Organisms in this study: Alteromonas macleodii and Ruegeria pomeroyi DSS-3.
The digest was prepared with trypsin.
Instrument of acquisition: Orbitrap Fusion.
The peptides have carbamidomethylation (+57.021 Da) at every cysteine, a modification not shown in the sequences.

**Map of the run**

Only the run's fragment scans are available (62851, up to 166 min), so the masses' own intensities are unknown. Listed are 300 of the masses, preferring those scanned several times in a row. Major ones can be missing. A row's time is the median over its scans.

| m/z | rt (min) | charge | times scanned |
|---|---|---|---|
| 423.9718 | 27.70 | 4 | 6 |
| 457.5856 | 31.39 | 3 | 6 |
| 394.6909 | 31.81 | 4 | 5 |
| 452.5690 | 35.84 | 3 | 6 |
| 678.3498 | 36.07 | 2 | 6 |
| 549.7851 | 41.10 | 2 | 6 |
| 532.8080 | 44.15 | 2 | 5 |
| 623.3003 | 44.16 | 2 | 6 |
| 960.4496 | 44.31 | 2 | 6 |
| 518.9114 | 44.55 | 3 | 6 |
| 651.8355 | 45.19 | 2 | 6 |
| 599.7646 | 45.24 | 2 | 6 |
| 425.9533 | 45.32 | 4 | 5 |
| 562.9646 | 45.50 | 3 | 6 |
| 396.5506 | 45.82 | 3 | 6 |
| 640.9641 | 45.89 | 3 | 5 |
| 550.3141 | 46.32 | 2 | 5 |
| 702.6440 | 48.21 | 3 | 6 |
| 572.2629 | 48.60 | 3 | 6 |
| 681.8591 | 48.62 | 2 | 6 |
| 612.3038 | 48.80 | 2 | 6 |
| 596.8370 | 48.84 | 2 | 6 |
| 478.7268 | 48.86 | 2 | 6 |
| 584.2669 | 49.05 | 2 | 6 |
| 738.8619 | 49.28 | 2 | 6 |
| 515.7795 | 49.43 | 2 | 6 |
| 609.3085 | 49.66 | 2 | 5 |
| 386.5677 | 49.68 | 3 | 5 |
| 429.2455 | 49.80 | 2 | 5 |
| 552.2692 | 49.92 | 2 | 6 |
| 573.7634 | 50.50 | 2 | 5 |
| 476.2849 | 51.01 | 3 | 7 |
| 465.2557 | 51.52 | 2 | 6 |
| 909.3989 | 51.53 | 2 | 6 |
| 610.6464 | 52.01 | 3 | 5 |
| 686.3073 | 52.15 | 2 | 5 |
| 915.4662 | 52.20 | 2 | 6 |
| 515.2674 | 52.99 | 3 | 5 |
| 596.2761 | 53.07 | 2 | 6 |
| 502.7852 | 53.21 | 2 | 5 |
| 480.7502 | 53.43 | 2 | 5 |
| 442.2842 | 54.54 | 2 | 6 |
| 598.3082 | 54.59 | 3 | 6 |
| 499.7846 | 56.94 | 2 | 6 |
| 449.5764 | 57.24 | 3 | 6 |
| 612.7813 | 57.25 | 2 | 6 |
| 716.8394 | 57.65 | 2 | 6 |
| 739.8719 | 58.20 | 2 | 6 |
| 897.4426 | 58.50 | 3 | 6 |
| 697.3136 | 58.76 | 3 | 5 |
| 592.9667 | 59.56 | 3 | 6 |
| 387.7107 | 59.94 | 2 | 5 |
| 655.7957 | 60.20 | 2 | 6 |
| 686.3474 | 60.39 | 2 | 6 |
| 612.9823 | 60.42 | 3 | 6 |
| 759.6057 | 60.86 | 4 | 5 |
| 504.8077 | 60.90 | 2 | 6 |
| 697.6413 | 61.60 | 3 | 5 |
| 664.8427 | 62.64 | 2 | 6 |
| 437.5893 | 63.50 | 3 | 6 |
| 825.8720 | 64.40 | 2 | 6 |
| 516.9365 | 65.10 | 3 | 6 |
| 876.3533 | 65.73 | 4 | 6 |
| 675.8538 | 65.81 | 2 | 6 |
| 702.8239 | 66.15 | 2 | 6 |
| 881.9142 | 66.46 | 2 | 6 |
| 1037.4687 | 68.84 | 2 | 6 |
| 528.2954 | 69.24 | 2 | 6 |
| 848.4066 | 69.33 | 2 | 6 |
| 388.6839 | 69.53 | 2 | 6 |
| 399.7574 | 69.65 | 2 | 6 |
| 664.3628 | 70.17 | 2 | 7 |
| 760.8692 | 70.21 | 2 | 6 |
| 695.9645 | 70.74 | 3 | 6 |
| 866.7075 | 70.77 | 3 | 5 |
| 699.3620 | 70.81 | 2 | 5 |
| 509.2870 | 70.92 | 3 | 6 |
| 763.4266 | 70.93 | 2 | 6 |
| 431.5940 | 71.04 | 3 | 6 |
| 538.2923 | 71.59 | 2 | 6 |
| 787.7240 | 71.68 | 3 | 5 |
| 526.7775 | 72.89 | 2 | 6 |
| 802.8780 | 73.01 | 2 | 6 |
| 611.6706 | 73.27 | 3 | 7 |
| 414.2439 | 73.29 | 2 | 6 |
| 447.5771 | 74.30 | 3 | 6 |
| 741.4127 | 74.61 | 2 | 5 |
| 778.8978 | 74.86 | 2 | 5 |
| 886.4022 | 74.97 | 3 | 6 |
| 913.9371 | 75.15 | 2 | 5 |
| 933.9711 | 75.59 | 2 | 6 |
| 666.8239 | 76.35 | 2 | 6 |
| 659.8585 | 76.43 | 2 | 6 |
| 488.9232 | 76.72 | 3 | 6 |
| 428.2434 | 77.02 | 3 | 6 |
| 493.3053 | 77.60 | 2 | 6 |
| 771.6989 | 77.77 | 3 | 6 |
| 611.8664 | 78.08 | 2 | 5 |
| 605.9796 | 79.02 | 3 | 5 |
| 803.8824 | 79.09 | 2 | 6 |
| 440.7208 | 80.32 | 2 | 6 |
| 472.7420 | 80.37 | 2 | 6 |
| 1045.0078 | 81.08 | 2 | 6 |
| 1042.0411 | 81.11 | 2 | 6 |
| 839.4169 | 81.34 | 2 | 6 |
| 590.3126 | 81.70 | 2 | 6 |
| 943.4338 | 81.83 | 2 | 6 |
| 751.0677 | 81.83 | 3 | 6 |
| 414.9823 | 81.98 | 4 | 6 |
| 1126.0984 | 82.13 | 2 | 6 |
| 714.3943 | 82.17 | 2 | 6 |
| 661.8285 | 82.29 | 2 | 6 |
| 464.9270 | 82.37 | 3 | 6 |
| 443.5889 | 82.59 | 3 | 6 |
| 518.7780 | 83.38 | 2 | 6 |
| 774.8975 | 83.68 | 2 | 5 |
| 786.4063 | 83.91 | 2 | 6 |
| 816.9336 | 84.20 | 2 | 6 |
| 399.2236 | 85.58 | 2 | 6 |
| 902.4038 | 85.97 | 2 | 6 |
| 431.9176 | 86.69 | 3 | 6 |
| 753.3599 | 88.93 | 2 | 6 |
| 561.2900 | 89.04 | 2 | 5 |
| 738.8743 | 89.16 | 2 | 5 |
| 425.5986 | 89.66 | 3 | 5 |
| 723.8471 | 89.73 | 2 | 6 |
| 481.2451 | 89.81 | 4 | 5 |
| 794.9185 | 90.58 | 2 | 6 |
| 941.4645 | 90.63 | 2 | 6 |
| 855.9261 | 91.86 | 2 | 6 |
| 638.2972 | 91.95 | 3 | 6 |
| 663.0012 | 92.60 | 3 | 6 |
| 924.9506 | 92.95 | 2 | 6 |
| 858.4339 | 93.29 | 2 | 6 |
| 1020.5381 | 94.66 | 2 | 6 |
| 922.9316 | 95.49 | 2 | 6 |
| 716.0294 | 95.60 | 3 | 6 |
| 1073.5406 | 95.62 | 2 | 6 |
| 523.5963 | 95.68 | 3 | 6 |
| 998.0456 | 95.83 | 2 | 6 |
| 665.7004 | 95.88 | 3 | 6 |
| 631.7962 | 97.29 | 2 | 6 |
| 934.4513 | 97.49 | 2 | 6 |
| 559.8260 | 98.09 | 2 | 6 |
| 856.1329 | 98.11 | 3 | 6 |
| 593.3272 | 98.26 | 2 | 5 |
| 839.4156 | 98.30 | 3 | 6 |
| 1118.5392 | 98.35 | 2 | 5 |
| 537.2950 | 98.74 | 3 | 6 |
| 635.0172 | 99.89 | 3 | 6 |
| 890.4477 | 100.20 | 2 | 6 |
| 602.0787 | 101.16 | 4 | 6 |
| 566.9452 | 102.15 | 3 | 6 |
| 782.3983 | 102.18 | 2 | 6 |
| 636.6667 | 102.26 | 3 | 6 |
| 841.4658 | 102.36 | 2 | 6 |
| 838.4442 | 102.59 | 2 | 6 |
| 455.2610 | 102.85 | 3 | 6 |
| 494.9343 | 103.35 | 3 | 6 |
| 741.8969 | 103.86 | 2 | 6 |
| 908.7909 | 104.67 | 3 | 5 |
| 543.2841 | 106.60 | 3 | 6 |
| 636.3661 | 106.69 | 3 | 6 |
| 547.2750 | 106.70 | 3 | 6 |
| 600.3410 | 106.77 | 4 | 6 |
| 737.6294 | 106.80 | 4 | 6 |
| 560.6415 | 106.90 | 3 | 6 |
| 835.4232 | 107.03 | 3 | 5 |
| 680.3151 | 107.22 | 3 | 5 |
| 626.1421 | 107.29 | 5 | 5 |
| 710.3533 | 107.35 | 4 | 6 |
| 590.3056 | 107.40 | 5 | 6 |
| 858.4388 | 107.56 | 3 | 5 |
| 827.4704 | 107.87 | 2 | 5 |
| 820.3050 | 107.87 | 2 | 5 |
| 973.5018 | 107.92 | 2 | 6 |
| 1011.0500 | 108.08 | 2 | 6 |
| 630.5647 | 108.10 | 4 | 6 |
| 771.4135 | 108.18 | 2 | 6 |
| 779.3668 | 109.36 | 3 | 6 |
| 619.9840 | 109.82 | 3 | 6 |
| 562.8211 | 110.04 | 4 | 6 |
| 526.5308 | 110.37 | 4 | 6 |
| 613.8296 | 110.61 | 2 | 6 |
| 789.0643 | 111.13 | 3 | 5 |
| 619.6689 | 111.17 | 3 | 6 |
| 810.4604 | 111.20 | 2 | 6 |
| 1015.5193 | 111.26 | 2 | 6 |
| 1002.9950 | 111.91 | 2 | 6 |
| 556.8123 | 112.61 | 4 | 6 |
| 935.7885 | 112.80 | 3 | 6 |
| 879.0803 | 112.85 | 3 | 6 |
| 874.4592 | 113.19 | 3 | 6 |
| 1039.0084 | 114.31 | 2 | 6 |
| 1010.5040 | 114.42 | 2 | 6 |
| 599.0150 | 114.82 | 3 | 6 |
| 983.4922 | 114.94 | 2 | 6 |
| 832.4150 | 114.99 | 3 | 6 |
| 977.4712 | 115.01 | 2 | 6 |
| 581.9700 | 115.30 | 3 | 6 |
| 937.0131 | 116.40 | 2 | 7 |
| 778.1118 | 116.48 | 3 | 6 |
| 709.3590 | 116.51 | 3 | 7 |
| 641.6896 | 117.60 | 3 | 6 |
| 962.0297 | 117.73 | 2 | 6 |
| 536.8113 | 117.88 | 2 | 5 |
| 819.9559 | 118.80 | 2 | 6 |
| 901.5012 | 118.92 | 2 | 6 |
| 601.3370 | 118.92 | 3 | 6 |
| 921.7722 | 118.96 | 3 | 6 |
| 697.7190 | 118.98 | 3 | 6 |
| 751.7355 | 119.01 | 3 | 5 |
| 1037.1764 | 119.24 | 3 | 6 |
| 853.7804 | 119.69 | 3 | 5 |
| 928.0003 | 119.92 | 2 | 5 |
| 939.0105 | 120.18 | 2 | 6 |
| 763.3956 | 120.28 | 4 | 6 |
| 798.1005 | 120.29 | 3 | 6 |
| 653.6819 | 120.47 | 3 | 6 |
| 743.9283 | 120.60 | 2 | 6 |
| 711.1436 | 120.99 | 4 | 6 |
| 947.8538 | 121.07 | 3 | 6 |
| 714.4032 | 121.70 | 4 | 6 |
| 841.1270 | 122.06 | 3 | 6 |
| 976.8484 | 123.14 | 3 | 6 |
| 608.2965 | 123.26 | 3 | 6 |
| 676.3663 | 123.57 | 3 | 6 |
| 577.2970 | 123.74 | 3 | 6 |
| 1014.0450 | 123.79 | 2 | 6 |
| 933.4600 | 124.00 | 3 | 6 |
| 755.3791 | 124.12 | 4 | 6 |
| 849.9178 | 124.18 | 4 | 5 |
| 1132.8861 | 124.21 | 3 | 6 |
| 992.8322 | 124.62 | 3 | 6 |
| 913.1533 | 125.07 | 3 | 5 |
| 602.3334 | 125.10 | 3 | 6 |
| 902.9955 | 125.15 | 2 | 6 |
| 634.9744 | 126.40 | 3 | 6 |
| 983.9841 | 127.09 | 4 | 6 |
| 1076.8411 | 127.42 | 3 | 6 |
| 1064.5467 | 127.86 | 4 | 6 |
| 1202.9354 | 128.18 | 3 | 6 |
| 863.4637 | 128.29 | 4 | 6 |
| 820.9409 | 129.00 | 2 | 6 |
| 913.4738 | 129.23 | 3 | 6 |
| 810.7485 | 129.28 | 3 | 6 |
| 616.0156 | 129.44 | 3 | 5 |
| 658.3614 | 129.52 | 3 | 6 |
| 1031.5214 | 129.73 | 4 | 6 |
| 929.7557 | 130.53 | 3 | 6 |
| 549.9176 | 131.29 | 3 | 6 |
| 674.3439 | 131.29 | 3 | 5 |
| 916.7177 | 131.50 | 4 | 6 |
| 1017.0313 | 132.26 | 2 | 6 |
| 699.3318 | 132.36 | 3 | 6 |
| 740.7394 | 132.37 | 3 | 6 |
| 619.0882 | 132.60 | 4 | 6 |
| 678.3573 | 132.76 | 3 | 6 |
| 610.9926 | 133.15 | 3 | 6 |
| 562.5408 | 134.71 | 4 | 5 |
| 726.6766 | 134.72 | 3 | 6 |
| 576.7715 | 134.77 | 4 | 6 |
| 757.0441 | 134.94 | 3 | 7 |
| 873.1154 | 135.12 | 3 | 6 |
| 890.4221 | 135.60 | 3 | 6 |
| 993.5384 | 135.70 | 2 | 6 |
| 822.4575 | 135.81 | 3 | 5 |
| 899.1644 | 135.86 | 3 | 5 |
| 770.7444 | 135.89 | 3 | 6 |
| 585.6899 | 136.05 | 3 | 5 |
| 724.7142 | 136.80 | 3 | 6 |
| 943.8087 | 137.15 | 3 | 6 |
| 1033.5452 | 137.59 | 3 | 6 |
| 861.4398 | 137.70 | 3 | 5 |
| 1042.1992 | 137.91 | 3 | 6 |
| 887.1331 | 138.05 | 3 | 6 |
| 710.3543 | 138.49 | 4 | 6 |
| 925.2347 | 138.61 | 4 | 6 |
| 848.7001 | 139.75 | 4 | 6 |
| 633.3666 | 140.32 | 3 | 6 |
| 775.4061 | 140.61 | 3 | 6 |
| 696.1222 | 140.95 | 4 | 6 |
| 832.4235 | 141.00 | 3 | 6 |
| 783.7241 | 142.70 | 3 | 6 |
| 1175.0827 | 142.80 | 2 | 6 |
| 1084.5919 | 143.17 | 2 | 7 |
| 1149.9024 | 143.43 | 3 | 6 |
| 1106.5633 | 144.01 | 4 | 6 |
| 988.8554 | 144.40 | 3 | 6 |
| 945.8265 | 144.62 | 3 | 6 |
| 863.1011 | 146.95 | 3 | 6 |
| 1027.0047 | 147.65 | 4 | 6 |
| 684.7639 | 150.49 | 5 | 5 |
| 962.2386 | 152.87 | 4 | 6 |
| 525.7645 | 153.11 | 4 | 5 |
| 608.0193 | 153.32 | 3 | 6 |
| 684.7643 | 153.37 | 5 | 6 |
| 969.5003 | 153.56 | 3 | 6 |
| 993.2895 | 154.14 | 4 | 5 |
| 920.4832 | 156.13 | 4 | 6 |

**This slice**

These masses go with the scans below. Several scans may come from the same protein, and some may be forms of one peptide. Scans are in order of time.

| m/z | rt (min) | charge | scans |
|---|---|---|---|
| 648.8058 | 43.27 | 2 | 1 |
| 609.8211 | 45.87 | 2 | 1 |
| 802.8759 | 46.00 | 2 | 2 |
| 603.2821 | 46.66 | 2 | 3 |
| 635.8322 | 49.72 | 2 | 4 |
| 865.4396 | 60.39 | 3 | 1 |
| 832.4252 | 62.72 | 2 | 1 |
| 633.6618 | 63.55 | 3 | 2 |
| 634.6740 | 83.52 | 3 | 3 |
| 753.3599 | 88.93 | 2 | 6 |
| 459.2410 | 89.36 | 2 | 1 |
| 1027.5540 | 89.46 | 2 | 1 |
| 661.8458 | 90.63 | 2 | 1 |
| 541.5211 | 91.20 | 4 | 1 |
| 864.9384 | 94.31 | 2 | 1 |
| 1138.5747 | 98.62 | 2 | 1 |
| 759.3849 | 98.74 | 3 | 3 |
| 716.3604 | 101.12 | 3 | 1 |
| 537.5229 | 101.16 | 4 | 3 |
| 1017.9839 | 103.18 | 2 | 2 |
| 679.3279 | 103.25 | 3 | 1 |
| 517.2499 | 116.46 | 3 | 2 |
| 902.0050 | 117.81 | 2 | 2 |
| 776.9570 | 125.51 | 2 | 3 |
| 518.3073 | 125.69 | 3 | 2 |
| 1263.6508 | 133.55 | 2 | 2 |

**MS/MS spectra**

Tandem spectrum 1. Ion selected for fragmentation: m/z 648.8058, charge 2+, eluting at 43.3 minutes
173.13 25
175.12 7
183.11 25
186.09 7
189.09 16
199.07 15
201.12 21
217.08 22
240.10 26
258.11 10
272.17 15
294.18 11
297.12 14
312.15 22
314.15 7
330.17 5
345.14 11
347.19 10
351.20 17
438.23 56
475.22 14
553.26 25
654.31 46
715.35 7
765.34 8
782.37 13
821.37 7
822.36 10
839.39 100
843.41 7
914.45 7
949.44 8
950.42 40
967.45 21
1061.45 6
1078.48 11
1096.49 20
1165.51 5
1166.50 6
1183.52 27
Top hit: LSEQGQTDSGFK
Reliability: near certain, 99%
Fragment ions: a2 = 173.13, b2-18 = 183.11, int(QG) = 186.09, int(SE-28) = 189.09, int(SE-18) = 199.07, b2 = 201.12, int(SE) = 217.08, int(EQ-18) = 240.10, int(EQ) = 258.11, y2 = 294.18, b3-18 = 312.15, int(QGQ) = 314.15, b3 = 330.17, int(SEQ) = 345.14, y3 = 351.20, y4 = 438.23, y9-18^2+ = 475.22, y5 = 553.26, y6 = 654.31, y7-17 = 765.34, y7 = 782.37, y8-18 = 821.37, y8-17 = 822.36, y8 = 839.39, y9-18 = 949.44, y9-17 = 950.42, y9 = 967.45, y10-18 = 1078.48, y10 = 1096.49, y11-18 = 1165.51, y11-17 = 1166.50, y11 = 1183.52

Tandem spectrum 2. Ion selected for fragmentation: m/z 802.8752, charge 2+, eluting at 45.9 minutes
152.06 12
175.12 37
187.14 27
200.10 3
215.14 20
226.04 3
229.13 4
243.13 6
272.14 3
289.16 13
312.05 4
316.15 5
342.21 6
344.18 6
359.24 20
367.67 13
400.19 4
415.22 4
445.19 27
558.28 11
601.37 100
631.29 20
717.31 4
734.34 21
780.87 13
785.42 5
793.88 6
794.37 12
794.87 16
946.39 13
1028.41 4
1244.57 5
Top hit: TLEAQVNDCRENR
Reliability: near certain, 99%
Fragment ions: y1 = 175.12, a2 = 187.14, int(AQ) = 200.10, b2 = 215.14, int(LE) = 243.13, y2-17 = 272.14, y2 = 289.16, b3 = 344.18, y3-18 = 400.19, b4 = 415.22, y10^2+ = 631.29, y5-17 = 717.31, y5 = 734.34, y7-17 = 946.39

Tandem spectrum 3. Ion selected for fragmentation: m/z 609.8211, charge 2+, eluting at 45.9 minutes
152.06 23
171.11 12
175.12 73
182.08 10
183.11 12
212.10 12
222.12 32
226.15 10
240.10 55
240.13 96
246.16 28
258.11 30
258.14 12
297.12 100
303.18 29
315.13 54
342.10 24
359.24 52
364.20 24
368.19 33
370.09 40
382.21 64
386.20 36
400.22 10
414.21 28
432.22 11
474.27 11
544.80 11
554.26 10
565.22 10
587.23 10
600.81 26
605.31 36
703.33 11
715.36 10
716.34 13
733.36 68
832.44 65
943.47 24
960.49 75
Top hit: EKQVQMDIAR via the M+1 peak
Reliability: very likely, 90%
Fragment ions: y1 = 175.12, b2-18 = 240.13, y2 = 246.16, b2 = 258.14, y3 = 359.24, b3-18 = 368.19, b3 = 386.20, y4 = 474.27, y9^2+ = 544.80, precursor-17^2+ = 600.81, y5 = 605.31, y6-18 = 715.36, y6-17 = 716.34, y6 = 733.36, y7 = 832.44, y8-17 = 943.47, y8 = 960.49

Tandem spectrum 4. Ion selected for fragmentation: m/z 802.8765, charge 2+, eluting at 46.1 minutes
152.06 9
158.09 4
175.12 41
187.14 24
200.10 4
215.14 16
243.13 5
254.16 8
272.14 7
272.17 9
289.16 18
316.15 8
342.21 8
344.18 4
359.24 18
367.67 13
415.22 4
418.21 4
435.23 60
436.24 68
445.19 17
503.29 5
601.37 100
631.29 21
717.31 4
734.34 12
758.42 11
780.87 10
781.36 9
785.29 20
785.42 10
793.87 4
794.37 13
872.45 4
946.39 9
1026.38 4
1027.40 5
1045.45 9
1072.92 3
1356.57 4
Same precursor as scan 2 and at about the same time. Recurring here: that scan's b2, b3, b4, y1, y2, y5 and y10^2+.
Top hit: TLEAQVNDCRENR
Reliability: near certain, 99%
Fragment ions: y1-17 = 158.09, y1 = 175.12, a2 = 187.14, b2 = 215.14, y2-17 = 272.14, y2 = 289.16, b3 = 344.18, b4 = 415.22, y10^2+ = 631.29, y5-17 = 717.31, y5 = 734.34, precursor-18^2+ = 793.87, y8-17 = 1045.45

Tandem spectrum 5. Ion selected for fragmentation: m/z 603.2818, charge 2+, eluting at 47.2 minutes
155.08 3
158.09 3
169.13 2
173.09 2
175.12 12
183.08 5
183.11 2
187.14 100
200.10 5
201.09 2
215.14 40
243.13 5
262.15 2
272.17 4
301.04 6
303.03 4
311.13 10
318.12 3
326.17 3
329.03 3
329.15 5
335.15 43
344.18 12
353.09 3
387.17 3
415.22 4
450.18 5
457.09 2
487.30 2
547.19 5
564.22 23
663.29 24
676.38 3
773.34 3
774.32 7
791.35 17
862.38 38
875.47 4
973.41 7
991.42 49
Relative to scan 2, the neutral mass is about 399.19 Da lighter. Recurring here: that scan's b2, b3, b4 and y1. Shifted by that mass: scan 2's y5 to 335.15 (y2 here).
Top hit: TLEAQVNDCR
Reliability: near certain, 99%
Fragment ions: y1-17 = 158.09, int(EA-28) = 173.09, y1 = 175.12, int(EA-18) = 183.08, a2 = 187.14, int(AQ) = 200.10, int(EA) = 201.09, b2 = 215.14, int(LE) = 243.13, int(EAQ-18) = 311.13, y2-17 = 318.12, b3-18 = 326.17, int(EAQ) = 329.15, y2 = 335.15, b3 = 344.18, y6-18^2+ = 387.17, b4 = 415.22, y3 = 450.18, y4-17 = 547.19, y4 = 564.22, y5 = 663.29, y6-18 = 773.34, y6-17 = 774.32, y6 = 791.35, y7 = 862.38, y8-18 = 973.41, y8 = 991.42

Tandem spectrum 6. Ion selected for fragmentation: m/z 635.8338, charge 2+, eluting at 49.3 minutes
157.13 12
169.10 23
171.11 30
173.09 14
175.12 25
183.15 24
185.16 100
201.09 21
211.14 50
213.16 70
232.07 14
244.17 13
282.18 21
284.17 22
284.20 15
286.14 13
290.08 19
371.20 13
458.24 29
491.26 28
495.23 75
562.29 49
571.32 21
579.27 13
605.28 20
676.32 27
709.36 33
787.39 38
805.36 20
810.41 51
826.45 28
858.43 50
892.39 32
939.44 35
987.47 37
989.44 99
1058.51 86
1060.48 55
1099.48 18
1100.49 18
Top hit: VLAEASEISSHK
Reliability: near certain, 99%
Fragment ions: a2 = 185.16, b2 = 213.16, y2 = 284.17, b3 = 284.20, y3 = 371.20, y4 = 458.24, b6 = 571.32, y7 = 787.39, y8 = 858.43, y9 = 987.47, y10 = 1058.51
Another precursor seems to contribute: VACETFATTNR, 2+, precursor 635.30. Ions: b2 = 171.11, y1 = 175.12, y4 = 491.26, y5 = 562.29, y6 = 709.36, y7 = 810.41, y8 = 939.44, y9 = 1099.48

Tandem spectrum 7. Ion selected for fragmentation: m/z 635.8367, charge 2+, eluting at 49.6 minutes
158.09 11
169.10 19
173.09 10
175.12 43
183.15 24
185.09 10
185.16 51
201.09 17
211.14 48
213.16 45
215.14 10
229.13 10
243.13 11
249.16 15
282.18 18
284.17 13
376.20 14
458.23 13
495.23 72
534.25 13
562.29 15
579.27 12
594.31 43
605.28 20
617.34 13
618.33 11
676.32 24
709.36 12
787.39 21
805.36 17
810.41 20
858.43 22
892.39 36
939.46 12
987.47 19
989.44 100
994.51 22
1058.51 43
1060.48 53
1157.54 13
The same precursor as scan 6 and at about the same time. Recurring here: that scan's b2, y2, y4, y7, y8, y9 and y10.
Top hit: VLAEASEISSHK
Reliability: near certain, 99%
Fragment ions: a2 = 185.16, b2 = 213.16, y2 = 284.17, y4 = 458.23, y7 = 787.39, y8 = 858.43, y9 = 987.47, y10 = 1058.51
Another precursor seems to contribute: VACETFATTNR, 2+, precursor 635.30. Ions: y1 = 175.12, y5 = 562.29, y6 = 709.36, y7 = 810.41, y8 = 939.46

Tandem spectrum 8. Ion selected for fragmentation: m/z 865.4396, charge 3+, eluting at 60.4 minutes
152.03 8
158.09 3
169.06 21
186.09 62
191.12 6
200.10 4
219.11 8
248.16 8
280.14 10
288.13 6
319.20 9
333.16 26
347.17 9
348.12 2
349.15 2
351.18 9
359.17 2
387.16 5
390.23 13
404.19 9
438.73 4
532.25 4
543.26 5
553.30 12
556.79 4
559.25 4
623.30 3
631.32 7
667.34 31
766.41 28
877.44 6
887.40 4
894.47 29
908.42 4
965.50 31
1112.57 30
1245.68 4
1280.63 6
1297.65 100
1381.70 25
Top hit: unassigned

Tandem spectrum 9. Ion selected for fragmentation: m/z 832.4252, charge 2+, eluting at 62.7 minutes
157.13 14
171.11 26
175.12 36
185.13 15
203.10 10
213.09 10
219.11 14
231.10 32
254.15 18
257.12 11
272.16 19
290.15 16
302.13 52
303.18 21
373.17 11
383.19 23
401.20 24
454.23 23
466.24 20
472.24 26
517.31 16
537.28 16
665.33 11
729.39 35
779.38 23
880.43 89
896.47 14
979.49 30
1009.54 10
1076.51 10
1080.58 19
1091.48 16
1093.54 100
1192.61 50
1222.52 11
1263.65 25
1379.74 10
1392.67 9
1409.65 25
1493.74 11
Top hit: AVTEAVNVTNQAYQR
Reliability: near certain, 99%
Fragment ions: b2 = 171.11, y1 = 175.12, int(TE-28) = 203.10, int(TE-18) = 213.09, int(TE) = 231.10, b3-18 = 254.15, b3 = 272.16, int(TEA) = 302.13, y2 = 303.18, b4-18 = 383.19, b4 = 401.20, b5-18 = 454.23, y3 = 466.24, b5 = 472.24, y4 = 537.28, y5 = 665.33, y6 = 779.38, y7 = 880.43, y8 = 979.49, y9-17 = 1076.51, y9 = 1093.54, y10 = 1192.61, y11 = 1263.65, y13 = 1493.74

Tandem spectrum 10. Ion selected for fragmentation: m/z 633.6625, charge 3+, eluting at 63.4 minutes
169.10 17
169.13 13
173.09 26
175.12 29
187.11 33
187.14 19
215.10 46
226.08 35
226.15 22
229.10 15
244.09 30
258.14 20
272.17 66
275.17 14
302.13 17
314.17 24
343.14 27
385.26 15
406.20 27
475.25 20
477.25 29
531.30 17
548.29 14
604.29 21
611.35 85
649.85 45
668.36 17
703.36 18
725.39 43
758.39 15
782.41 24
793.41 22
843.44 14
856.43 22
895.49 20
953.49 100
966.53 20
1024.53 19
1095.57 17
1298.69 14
Top hit: VDVASEPKEQIVEAEQK
Reliability: very likely, 90%
Fragment ions: a2 = 187.11, b2 = 215.10, y2-17 = 258.14, y2 = 275.17, b3 = 314.17, y4 = 475.25, y5 = 604.29, y11^2+ = 649.85, y6 = 703.36, y14^2+ = 793.41, y11 = 1298.69
Another precursor seems to contribute: TAEALNHWVAR, 2+, precursor 634.33. Ions: b2 = 173.09, y1 = 175.12, b3 = 302.13, y4 = 531.30, y5 = 668.36, y6 = 782.41, y7 = 895.49, y8 = 966.53, y9 = 1095.57

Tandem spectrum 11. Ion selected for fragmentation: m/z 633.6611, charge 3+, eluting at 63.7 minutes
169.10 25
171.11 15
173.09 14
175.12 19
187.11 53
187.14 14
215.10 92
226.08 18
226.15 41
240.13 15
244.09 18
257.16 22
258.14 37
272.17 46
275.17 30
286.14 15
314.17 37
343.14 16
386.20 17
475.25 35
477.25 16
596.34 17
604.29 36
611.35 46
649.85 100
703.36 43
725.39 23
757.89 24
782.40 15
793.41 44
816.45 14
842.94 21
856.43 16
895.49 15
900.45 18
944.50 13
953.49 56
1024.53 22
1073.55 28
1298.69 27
Same precursor as scan 10 and at about the same time. Shared peaks include scan 10's b3, y2, y4, y5, y6, y11, y11^2+ and y14^2+.
Top hit: VDVASEPKEQIVEAEQK
Reliability: near certain, 99%
Fragment ions: int(VA) = 171.11, a2 = 187.11, b2 = 215.10, int(PK) = 226.15, y2-18 = 257.16, y2-17 = 258.14, y2 = 275.17, int(DVA) = 286.14, b3 = 314.17, y3-18 = 386.20, y4 = 475.25, int(PKEQI) = 596.34, y5 = 604.29, y11^2+ = 649.85, y6 = 703.36, y13^2+ = 757.89, y14^2+ = 793.41, y7 = 816.45, y15^2+ = 842.94, y16^2+ = 900.45, y8 = 944.50, y9 = 1073.55, y11 = 1298.69

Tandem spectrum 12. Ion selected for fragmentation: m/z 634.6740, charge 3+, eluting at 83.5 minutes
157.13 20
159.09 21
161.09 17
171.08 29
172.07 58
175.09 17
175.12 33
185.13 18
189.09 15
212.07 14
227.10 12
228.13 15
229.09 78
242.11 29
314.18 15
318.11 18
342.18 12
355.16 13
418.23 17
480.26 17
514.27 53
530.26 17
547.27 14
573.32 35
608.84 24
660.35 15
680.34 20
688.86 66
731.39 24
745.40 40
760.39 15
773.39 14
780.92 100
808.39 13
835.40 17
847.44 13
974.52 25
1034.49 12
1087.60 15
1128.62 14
Top hit: NGGIAICAPIAPYATTRR
Reliability: very likely, 90%
Fragment ions: int(IA-28) = 157.13, b2 = 172.07, y1 = 175.12, int(IA) = 185.13, b3-17 = 212.07, int(GGI) = 228.13, b3 = 229.09, b4 = 342.18, y10^2+ = 573.32, y11^2+ = 608.84, y12^2+ = 688.86, y13^2+ = 745.40, y14^2+ = 780.92, y7-17 = 847.44, y10-17 = 1128.62
Another precursor seems to contribute: STAALNEKLSGVALEAAEK, 3+, precursor 634.68. Ions: b2 = 189.09, y4 = 418.23, y5 = 547.27, y6 = 660.35, y7 = 731.39, y10 = 974.52, y11 = 1087.60

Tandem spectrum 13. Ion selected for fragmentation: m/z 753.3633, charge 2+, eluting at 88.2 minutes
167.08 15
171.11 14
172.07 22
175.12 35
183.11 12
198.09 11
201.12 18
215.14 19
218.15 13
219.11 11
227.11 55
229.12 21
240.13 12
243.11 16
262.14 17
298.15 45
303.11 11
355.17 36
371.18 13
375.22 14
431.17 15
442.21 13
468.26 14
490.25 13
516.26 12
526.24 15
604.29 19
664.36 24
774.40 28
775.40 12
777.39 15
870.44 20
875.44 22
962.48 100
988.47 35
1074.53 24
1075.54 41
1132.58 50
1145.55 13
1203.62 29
Top hit: GGGMAGISTGLNDLDK
Reliability: near certain, 99%
Fragment ions: b3 = 172.07, y2 = 262.14, b4 = 303.11, y3 = 375.22, b6 = 431.17, y4 = 490.25, b7-18 = 526.24, y5 = 604.29, y7 = 774.40, y8 = 875.44, y9 = 962.48, y11 = 1132.58, y12 = 1203.62

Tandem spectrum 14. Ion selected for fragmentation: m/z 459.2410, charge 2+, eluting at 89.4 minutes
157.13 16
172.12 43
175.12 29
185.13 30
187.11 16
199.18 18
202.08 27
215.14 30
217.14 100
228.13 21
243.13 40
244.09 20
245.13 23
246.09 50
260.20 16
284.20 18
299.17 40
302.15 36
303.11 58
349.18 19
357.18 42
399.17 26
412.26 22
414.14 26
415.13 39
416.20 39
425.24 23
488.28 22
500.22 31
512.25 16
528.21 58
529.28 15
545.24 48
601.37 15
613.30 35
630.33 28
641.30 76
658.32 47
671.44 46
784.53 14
Top hit: LENMGLIAG
Reliability: near certain, 99%
Fragment ions: a2 = 215.14, b2 = 243.13, int(GLI) = 284.20, int(MGL) = 302.15, int(NMG) = 303.11, b3 = 357.18, int(NMGL) = 416.20, b5-17 = 528.21, b5 = 545.24, a6 = 630.33, b6-17 = 641.30, b6 = 658.32

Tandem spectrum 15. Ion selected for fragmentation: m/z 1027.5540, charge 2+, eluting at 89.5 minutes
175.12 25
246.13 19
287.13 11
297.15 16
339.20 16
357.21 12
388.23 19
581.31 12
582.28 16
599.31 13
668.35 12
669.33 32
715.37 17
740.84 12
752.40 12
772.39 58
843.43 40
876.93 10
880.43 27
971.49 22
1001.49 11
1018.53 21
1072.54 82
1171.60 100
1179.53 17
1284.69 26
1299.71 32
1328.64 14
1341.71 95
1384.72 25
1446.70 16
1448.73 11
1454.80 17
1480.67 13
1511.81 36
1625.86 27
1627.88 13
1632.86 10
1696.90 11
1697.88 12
Top hit: AAITANGLGIVTQAGPTEAAAR via the M+1 peak
Reliability: near certain, 99%
Fragment ions: y1 = 175.12, int(TAN) = 287.13, b4-18 = 339.20, b4 = 357.21, y4 = 388.23, b7-18 = 581.31, b7-17 = 582.28, b7 = 599.31, y7 = 715.37, b9-17 = 752.40, y8 = 772.39, y9 = 843.43, y10 = 971.49, y11 = 1072.54, y12 = 1171.60, y13 = 1284.69, y14 = 1341.71, y15 = 1454.80, y16 = 1511.81, y17 = 1625.86, y18 = 1696.90

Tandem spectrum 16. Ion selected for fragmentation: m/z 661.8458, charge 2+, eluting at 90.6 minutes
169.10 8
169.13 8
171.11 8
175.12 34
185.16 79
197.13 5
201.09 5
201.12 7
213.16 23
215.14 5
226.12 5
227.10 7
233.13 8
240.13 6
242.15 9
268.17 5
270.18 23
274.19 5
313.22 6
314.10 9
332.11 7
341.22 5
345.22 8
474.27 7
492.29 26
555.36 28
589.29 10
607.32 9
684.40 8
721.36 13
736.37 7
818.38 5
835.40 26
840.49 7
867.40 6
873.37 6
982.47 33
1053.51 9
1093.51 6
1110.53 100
Top hit: VIGAFNNDFAVR
Reliability: near certain, 99%
Fragment ions: int(IG) = 171.11, y1 = 175.12, a2 = 185.16, b2 = 213.16, int(IGA) = 242.15, b3 = 270.18, y2 = 274.19, a4 = 313.22, b4 = 341.22, y3 = 345.22, y4 = 492.29, y5 = 607.32, y6 = 721.36, y7-17 = 818.38, y7 = 835.40, y8 = 982.47, y9 = 1053.51, y10-17 = 1093.51, y10 = 1110.53
Another precursor seems to contribute: DSEIEKPELTGVEPAVLR, 3+, precursor 661.35. Ions: b3 = 332.11, y5 = 555.36, y6 = 684.40, y8 = 840.49

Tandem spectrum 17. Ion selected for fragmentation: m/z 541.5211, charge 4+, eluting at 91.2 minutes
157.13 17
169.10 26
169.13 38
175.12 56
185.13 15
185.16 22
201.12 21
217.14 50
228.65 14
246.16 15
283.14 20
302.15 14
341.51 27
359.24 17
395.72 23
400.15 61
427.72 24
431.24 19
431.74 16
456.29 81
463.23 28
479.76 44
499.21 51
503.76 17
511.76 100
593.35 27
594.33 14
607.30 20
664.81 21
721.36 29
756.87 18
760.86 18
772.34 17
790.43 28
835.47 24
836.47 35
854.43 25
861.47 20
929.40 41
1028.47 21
Top hit: MMHVPEGFVIPAGGM(ox)HPLAR
Reliability: near certain, 99%
Fragment ions: int(LA-28) = 157.13, int(PA) = 169.10, y1 = 175.12, int(LA) = 185.13, y4^2+ = 228.65, y2 = 246.16, y10^3+ = 341.51, y3 = 359.24, y8-64^2+ = 395.72, b3 = 400.15, y8^2+ = 427.72, y4 = 456.29, y9^2+ = 463.23, y10-64^2+ = 479.76, b4 = 499.21, y10^2+ = 511.76, y5 = 593.35, y8-64 = 790.43, y8 = 854.43, y9-64 = 861.47, b8 = 929.40, b9 = 1028.47

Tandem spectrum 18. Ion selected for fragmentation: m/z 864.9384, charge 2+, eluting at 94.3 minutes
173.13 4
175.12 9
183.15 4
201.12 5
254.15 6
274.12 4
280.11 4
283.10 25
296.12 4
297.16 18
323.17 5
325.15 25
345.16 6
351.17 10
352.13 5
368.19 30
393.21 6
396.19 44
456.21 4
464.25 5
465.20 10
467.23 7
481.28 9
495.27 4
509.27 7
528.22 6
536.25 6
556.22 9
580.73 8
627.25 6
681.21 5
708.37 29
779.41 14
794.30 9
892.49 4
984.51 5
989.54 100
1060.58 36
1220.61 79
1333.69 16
Top hit: N(-nh3)GGIAICAPIAPYATTR
Reliability: likely, 70%
Fragment ions: y1 = 175.12, int(IC) = 274.12, a4 = 297.16, b4 = 325.15, int(AIC) = 345.16, a5 = 368.19, b5 = 396.19, a6 = 481.28, y9^2+ = 495.27, b6 = 509.27, y6 = 708.37, y7 = 779.41, y8 = 892.49, y9 = 989.54, y10 = 1060.58, y11 = 1220.61, y12 = 1333.69

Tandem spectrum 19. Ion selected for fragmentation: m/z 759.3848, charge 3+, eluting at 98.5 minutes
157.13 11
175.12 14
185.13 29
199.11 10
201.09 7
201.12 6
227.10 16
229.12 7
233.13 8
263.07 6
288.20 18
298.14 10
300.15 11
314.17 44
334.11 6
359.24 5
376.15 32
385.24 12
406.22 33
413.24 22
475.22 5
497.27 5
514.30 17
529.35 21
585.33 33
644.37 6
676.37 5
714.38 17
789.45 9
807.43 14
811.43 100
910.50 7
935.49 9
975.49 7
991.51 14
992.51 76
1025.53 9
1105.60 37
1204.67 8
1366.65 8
Top hit: IKEFTGISDPYDVPEAPELR
Reliability: near certain, 99%
Fragment ions: y1 = 175.12, int(PE-28) = 199.11, int(EA) = 201.09, int(IS) = 201.12, int(PE) = 227.10, y2 = 288.20, int(PEA) = 298.14, int(DPY) = 376.15, y7^2+ = 406.22, int(PYDV) = 475.22, y4-17 = 497.27, y4 = 514.30, y5 = 585.33, b6 = 676.37, y6 = 714.38, b7 = 789.45, y7 = 811.43, y8 = 910.50, b9 = 991.51, y9 = 1025.53, b12 = 1366.65
Another precursor seems to contribute: LAEVIGQYDGLAIR, 2+, precursor 759.42. Ions: b2 = 185.13, b3 = 314.17, y3 = 359.24, b4 = 413.24, y5 = 529.35, y6 = 644.37, y7 = 807.43, y8 = 935.49, y9 = 992.51, y10 = 1105.60, y11 = 1204.67

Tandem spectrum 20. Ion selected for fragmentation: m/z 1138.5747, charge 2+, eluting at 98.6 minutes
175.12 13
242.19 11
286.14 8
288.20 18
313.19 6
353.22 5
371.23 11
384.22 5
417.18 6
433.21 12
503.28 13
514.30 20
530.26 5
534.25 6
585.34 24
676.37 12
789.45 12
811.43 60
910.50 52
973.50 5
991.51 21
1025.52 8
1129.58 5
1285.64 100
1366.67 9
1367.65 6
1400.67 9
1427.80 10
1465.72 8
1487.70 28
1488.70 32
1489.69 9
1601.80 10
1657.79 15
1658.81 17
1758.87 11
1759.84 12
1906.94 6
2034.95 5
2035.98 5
Same neutral mass as scan 19, in a different charge state and at about the same time. Recurring here: scan 19's b12, y1, y2, y4, y5, y7, y8 and y9.
Top hit: IKEFTGISDPYDVPEAPELR
Reliability: near certain, 99%
Fragment ions: y1 = 175.12, b2 = 242.19, y2 = 288.20, b3-18 = 353.22, b3 = 371.23, y4 = 514.30, y5 = 585.34, b6 = 676.37, b7 = 789.45, y7 = 811.43, y8 = 910.50, b9-18 = 973.50, b9 = 991.51, y9 = 1025.52, precursor-18^2+ = 1129.58, y11 = 1285.64, b12 = 1366.67, y12 = 1400.67, b13 = 1465.72, y13 = 1487.70, y13 isotope = 1488.70, y15 = 1657.79, y15 isotope = 1658.81, y16 = 1758.87, y18 = 2034.95

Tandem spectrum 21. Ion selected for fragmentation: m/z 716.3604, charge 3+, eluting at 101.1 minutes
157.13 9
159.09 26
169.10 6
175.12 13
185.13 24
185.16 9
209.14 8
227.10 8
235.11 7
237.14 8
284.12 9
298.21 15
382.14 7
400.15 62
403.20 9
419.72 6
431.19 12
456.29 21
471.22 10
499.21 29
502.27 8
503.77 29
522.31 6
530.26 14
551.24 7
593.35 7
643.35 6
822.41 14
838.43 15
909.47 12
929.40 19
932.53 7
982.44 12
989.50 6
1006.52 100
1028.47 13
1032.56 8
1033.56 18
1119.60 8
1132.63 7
Compared with scan 17, this peptide measures about 16.00 Da lighter. The peaks in common include scan 17's b3, b4, b8, b9, y1, y4 and y5. Shifted by that mass, divided by the ion's charge: scan 17's y8 to 838.43, y8^2+ to 419.72, y10^2+ to 503.77.
Top hit: MMHVPEGFVIPAGGMHPLAR
Reliability: near certain, 99%
Fragment ions: int(LA-28) = 157.13, int(PA) = 169.10, y1 = 175.12, int(LA) = 185.13, int(HV-28) = 209.14, int(PE) = 227.10, int(HV) = 237.14, int(PEG) = 284.12, b3-18 = 382.14, b3 = 400.15, y8^2+ = 419.72, int(PEGF) = 431.19, y4 = 456.29, a4 = 471.22, b4 = 499.21, y10^2+ = 503.77, int(PEGFV) = 530.26, int(PAGGMH) = 551.24, y5 = 593.35, y8 = 838.43, y9 = 909.47, b8 = 929.40, y10-17 = 989.50, y10 = 1006.52, b9 = 1028.47, y11 = 1119.60

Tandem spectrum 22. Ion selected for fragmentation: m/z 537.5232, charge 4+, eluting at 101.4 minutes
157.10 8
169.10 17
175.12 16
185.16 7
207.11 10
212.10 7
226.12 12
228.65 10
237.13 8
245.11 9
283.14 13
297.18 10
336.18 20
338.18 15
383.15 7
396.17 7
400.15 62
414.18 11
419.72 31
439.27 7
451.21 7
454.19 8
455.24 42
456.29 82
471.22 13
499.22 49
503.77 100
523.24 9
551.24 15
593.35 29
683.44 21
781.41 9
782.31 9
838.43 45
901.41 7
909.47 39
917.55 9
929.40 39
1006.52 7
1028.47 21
The same neutral mass as scan 21, at another charge and at about the same time. Shared peaks include scan 21's y1, y4, y5, y8, y8^2+, y9, y10 and y10^2+.
Top hit: MMHVPEGFVIPAGGMHPLAR
Reliability: near certain, 99%
Fragment ions: int(PA) = 169.10, y1 = 175.12, int(PAG) = 226.12, y4^2+ = 228.65, int(HV) = 237.13, int(PAGG) = 283.14, y5^2+ = 297.18, y10^3+ = 336.18, int(GGMH) = 383.15, b3 = 400.15, int(PAGGM) = 414.18, y8^2+ = 419.72, y4-17 = 439.27, y9^2+ = 455.24, y4 = 456.29, a4 = 471.22, b4 = 499.22, y10^2+ = 503.77, int(PAGGMH) = 551.24, y5 = 593.35, y7 = 781.41, y8 = 838.43, a8 = 901.41, y9 = 909.47, b8 = 929.40, y10 = 1006.52, b9 = 1028.47

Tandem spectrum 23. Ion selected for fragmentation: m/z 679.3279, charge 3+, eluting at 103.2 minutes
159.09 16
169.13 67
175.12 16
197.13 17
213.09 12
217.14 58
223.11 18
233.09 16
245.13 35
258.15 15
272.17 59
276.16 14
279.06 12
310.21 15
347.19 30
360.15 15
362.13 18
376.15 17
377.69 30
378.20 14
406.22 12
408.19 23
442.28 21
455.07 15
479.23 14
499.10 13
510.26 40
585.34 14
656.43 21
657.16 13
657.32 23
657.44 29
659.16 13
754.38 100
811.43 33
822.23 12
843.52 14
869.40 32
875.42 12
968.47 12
Top hit: EFTGISDPYDVPEAPELR via the M+1 peak
Reliability: toss-up, 60%
Fragment ions: y1 = 175.12, b3-18 = 360.15, y7^2+ = 406.22, y5 = 585.34, y7 = 811.43

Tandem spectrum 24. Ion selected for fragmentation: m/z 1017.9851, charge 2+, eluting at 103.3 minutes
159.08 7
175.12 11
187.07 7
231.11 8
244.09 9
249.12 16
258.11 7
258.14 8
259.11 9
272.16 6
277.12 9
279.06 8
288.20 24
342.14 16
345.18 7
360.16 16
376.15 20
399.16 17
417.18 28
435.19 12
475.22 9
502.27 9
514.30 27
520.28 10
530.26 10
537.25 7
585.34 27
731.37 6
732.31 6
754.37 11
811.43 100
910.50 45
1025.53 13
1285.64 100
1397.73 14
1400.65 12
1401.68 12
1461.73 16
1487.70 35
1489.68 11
Relative to scan 19, the neutral mass is about 241.18 Da lighter. Shared peaks include that scan's y1, y2, y4, y5, y7, y8 and y9. Shifted by that mass: that scan's b6 to 435.19 (b4 here).
Top hit: EFTGISDPYDVPEAPELR
Reliability: near certain, 99%
Fragment ions: int(TG) = 159.08, y1 = 175.12, a2 = 249.12, int(GIS) = 258.14, b2-18 = 259.11, int(TGI) = 272.16, b2 = 277.12, y2 = 288.20, b3-18 = 360.16, int(DPY) = 376.15, b4-18 = 417.18, b4 = 435.19, int(PYDV) = 475.22, y4 = 514.30, b5-18 = 530.26, y5 = 585.34, y7 = 811.43, y8 = 910.50, y9 = 1025.53, y11 = 1285.64, y13 = 1487.70

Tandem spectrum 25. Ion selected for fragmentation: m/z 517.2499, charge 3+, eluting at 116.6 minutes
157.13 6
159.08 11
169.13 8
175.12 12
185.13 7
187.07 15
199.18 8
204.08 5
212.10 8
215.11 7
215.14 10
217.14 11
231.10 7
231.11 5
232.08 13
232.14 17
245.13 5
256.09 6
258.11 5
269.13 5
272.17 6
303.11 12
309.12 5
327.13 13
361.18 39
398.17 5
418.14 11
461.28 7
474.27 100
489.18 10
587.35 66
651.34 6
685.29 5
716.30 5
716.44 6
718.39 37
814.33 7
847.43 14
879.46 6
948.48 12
Top hit: ADACALTEMLLERG
Reliability: near certain, 99%
Fragment ions: int(AL-28) = 157.13, a2 = 159.08, int(AL) = 185.13, b2 = 187.07, int(AC-28) = 204.08, y2-17 = 215.11, int(LT) = 215.14, int(ML-28) = 217.14, int(TE) = 231.10, int(AC) = 232.08, y2 = 232.14, int(ML) = 245.13, b3 = 258.11, int(ACA) = 303.11, y3 = 361.18, b4 = 418.14, y4 = 474.27, b5 = 489.18, y5 = 587.35, b7-18 = 685.29, y6 = 718.39, b8-18 = 814.33, y7 = 847.43, y8 = 948.48

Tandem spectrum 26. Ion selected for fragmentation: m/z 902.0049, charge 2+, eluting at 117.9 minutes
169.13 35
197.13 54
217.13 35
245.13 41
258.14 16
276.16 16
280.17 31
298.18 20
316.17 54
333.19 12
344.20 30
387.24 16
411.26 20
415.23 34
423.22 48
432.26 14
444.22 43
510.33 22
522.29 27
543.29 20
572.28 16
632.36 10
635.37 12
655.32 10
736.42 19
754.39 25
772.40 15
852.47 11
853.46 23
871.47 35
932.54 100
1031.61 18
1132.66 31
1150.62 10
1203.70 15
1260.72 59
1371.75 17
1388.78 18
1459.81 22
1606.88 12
Top hit: VPFAQGATVPVTLVFEK
Reliability: near certain, 99%
Fragment ions: a2 = 169.13, b2 = 197.13, int(PF-28) = 217.13, int(PF) = 245.13, y2-18 = 258.14, y2 = 276.16, int(TVP-18) = 280.17, int(TVP) = 298.18, int(PFA) = 316.17, b3 = 344.20, a4 = 387.24, int(PVTL) = 411.26, b4 = 415.23, y3 = 423.22, int(PFAQ) = 444.22, int(PVTLV) = 510.33, y4 = 522.29, b5 = 543.29, int(PFAQGA) = 572.28, y5 = 635.37, y6 = 736.42, b8-18 = 754.39, b8 = 772.40, y16^2+ = 852.47, b9-18 = 853.46, b9 = 871.47, y8 = 932.54, y9 = 1031.61, y10 = 1132.66, b12-18 = 1150.62, y11 = 1203.70, y12 = 1260.72, y13-17 = 1371.75, y13 = 1388.78, y14 = 1459.81, y15 = 1606.88

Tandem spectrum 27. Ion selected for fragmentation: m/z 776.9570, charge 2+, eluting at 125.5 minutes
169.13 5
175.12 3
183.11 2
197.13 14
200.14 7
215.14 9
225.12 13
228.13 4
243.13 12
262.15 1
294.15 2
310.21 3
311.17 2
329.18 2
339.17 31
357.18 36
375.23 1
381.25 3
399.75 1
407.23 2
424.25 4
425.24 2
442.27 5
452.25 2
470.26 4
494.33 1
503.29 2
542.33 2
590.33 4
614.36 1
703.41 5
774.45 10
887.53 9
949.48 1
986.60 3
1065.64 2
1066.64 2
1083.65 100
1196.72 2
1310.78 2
Top hit: ELNIPVIALSQLSR
Reliability: near certain, 99%
Fragment ions: int(PV-28) = 169.13, y1 = 175.12, int(PV) = 197.13, int(LN-28) = 200.14, a2 = 215.14, b2-18 = 225.12, int(LN) = 228.13, b2 = 243.13, y2 = 262.15, int(IPV) = 310.21, a3 = 329.18, b3-18 = 339.17, b3 = 357.18, y3 = 375.23, int(PVIA) = 381.25, int(NIPV) = 424.25, a4 = 442.27, b4-18 = 452.25, b4 = 470.26, int(PVIAL) = 494.33, y4 = 503.29, y10^2+ = 542.33, y5 = 590.33, y6 = 703.41, y7 = 774.45, y8 = 887.53, y9 = 986.60, y10-18 = 1065.64, y10 = 1083.65, y12 = 1310.78

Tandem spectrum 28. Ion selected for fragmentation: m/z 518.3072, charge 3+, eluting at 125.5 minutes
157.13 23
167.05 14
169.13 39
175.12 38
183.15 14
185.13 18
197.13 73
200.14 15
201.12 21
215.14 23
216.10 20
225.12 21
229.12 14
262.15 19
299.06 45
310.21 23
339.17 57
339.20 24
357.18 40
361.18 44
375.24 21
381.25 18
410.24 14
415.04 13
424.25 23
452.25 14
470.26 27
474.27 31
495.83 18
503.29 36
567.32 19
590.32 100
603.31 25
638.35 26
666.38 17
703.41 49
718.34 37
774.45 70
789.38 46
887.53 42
The same neutral mass as scan 27, at another charge and at about the same time. The peaks in common include that scan's y1, y2, y3, y4, y5, y6, y7 and y8.
Top hit: ELNIPVIALSQLSR
Reliability: near certain, 99%
Fragment ions: int(IA-28) = 157.13, int(PV-28) = 169.13, y1 = 175.12, int(IA) = 185.13, int(PV) = 197.13, int(LS) = 201.12, a2 = 215.14, int(SQ) = 216.10, b2-18 = 225.12, y2 = 262.15, int(IPV) = 310.21, b3-18 = 339.17, b3 = 357.18, y3 = 375.24, int(PVIA) = 381.25, b4-18 = 452.25, b4 = 470.26, y4 = 503.29, b5 = 567.32, y5 = 590.32, b6 = 666.38, y6 = 703.41, y7 = 774.45, y8 = 887.53

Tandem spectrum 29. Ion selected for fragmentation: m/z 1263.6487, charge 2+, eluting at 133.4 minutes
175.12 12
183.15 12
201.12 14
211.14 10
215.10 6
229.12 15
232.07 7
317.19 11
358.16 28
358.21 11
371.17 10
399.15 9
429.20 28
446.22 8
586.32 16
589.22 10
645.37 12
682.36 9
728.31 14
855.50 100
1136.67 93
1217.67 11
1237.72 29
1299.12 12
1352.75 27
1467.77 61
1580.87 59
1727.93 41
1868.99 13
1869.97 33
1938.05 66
Top hit: DLEACPLFIDDTPALPISQLAAR
Reliability: near certain, 99%
Fragment ions: y1 = 175.12, int(PL-28) = 183.15, a2 = 201.12, int(PL) = 211.14, b2 = 229.12, int(AC) = 232.07, y3 = 317.19, b3 = 358.16, int(PLF) = 358.21, int(CPL) = 371.17, b4 = 429.20, int(PLFID) = 586.32, b5 = 589.22, y6 = 645.37, y8 = 855.50, y11 = 1136.67, y12 = 1237.72, y13 = 1352.75, y14 = 1467.77, y15 = 1580.87, y16 = 1727.93, y18 = 1938.05

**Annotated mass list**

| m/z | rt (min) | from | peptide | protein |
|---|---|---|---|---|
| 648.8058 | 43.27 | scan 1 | LSEQGQTDSGFK | dnaB |
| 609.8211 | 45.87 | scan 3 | EKQVQMDIAR via the M+1 peak | tsf |
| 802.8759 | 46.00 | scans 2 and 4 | TLEAQVNDCRENR | soxA |
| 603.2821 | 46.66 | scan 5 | TLEAQVNDCR | soxA |
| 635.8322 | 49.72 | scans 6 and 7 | VLAEASEISSHK | dnaB |
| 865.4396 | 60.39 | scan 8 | unassigned | - |
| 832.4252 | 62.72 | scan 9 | AVTEAVNVTNQAYQR | dnaB |
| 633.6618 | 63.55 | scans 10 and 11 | VDVASEPKEQIVEAEQK | dnaB |
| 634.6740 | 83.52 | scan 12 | NGGIAICAPIAPYATTRR | sat |
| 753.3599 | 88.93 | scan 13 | GGGMAGISTGLNDLDK | dnaB |
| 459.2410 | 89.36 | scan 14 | LENMGLIAG | sat |
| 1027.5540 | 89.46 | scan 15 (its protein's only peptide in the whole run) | AAITANGLGIVTQAGPTEAAAR via the M+1 peak | DUF302 domain-containing protein (Q5LPG4) (rests on one peptide) |
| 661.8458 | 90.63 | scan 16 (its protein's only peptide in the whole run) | VIGAFNNDFAVR | DUF302 domain-containing protein (Q5LPG4) (rests on one peptide) |
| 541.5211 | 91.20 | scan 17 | MMHVPEGFVIPAGGM(ox)HPLAR | Copper-binding protein (Q5LUS7) |
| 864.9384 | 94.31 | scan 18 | N(-nh3)GGIAICAPIAPYATTR (uncertain) | sat, if the peptide is right |
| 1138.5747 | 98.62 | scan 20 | IKEFTGISDPYDVPEAPELR | sat |
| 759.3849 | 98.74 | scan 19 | IKEFTGISDPYDVPEAPELR | sat |
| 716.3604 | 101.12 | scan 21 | MMHVPEGFVIPAGGMHPLAR | Copper-binding protein (Q5LUS7) |
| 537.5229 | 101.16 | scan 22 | MMHVPEGFVIPAGGMHPLAR | Copper-binding protein (Q5LUS7) |
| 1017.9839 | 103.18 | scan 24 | EFTGISDPYDVPEAPELR | sat |
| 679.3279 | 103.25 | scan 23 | EFTGISDPYDVPEAPELR via the M+1 peak (uncertain) | sat, if the peptide is right |
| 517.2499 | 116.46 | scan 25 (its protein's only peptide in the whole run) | ADACALTEMLLERG | betI (rests on one peptide) |
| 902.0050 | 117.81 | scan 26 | VPFAQGATVPVTLVFEK | Copper-binding protein (Q5LUS7) |
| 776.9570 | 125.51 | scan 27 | ELNIPVIALSQLSR | dnaB |
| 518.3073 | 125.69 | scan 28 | ELNIPVIALSQLSR | dnaB |
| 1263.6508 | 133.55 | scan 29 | DLEACPLFIDDTPALPISQLAAR | dnaB |

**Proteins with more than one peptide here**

- Scans 1, 6, 7, 9, 10, 11, 13, 27, 28 and 29: 7 peptides of Replicative DNA helicase (dnaB, Q5LQ41). These scans cover residues 142-158, 162-173, 178-208, 278-289, 309-331 and 376-389 of its 496 residues.
- Scans 2, 4 and 5: 2 peptides of SoxAX cytochrome complex subunit A (soxA, Q5LUQ7). These scans cover residues 128-140 of its 283 residues.
- Scans 12, 14, 19, 20 and 24: 4 peptides of Adenylyl-sulfate kinase (sat, Q5LV02). These scans cover residues 465-482, 523-542 and 561-569 of its 569 residues. Scans 18 and 23 may belong here too.
- Scans 15 and 16: 2 peptides of DUF302 domain-containing protein (SPO2884, Q5LPG4). These scans cover residues 59-80 and 90-101 of its 171 residues.
- Scans 17, 21, 22 and 26: 2 peptides of Copper-binding protein (SPO0976, Q5LUS7). These scans cover residues 85-104 and 116-132 of its 159 residues.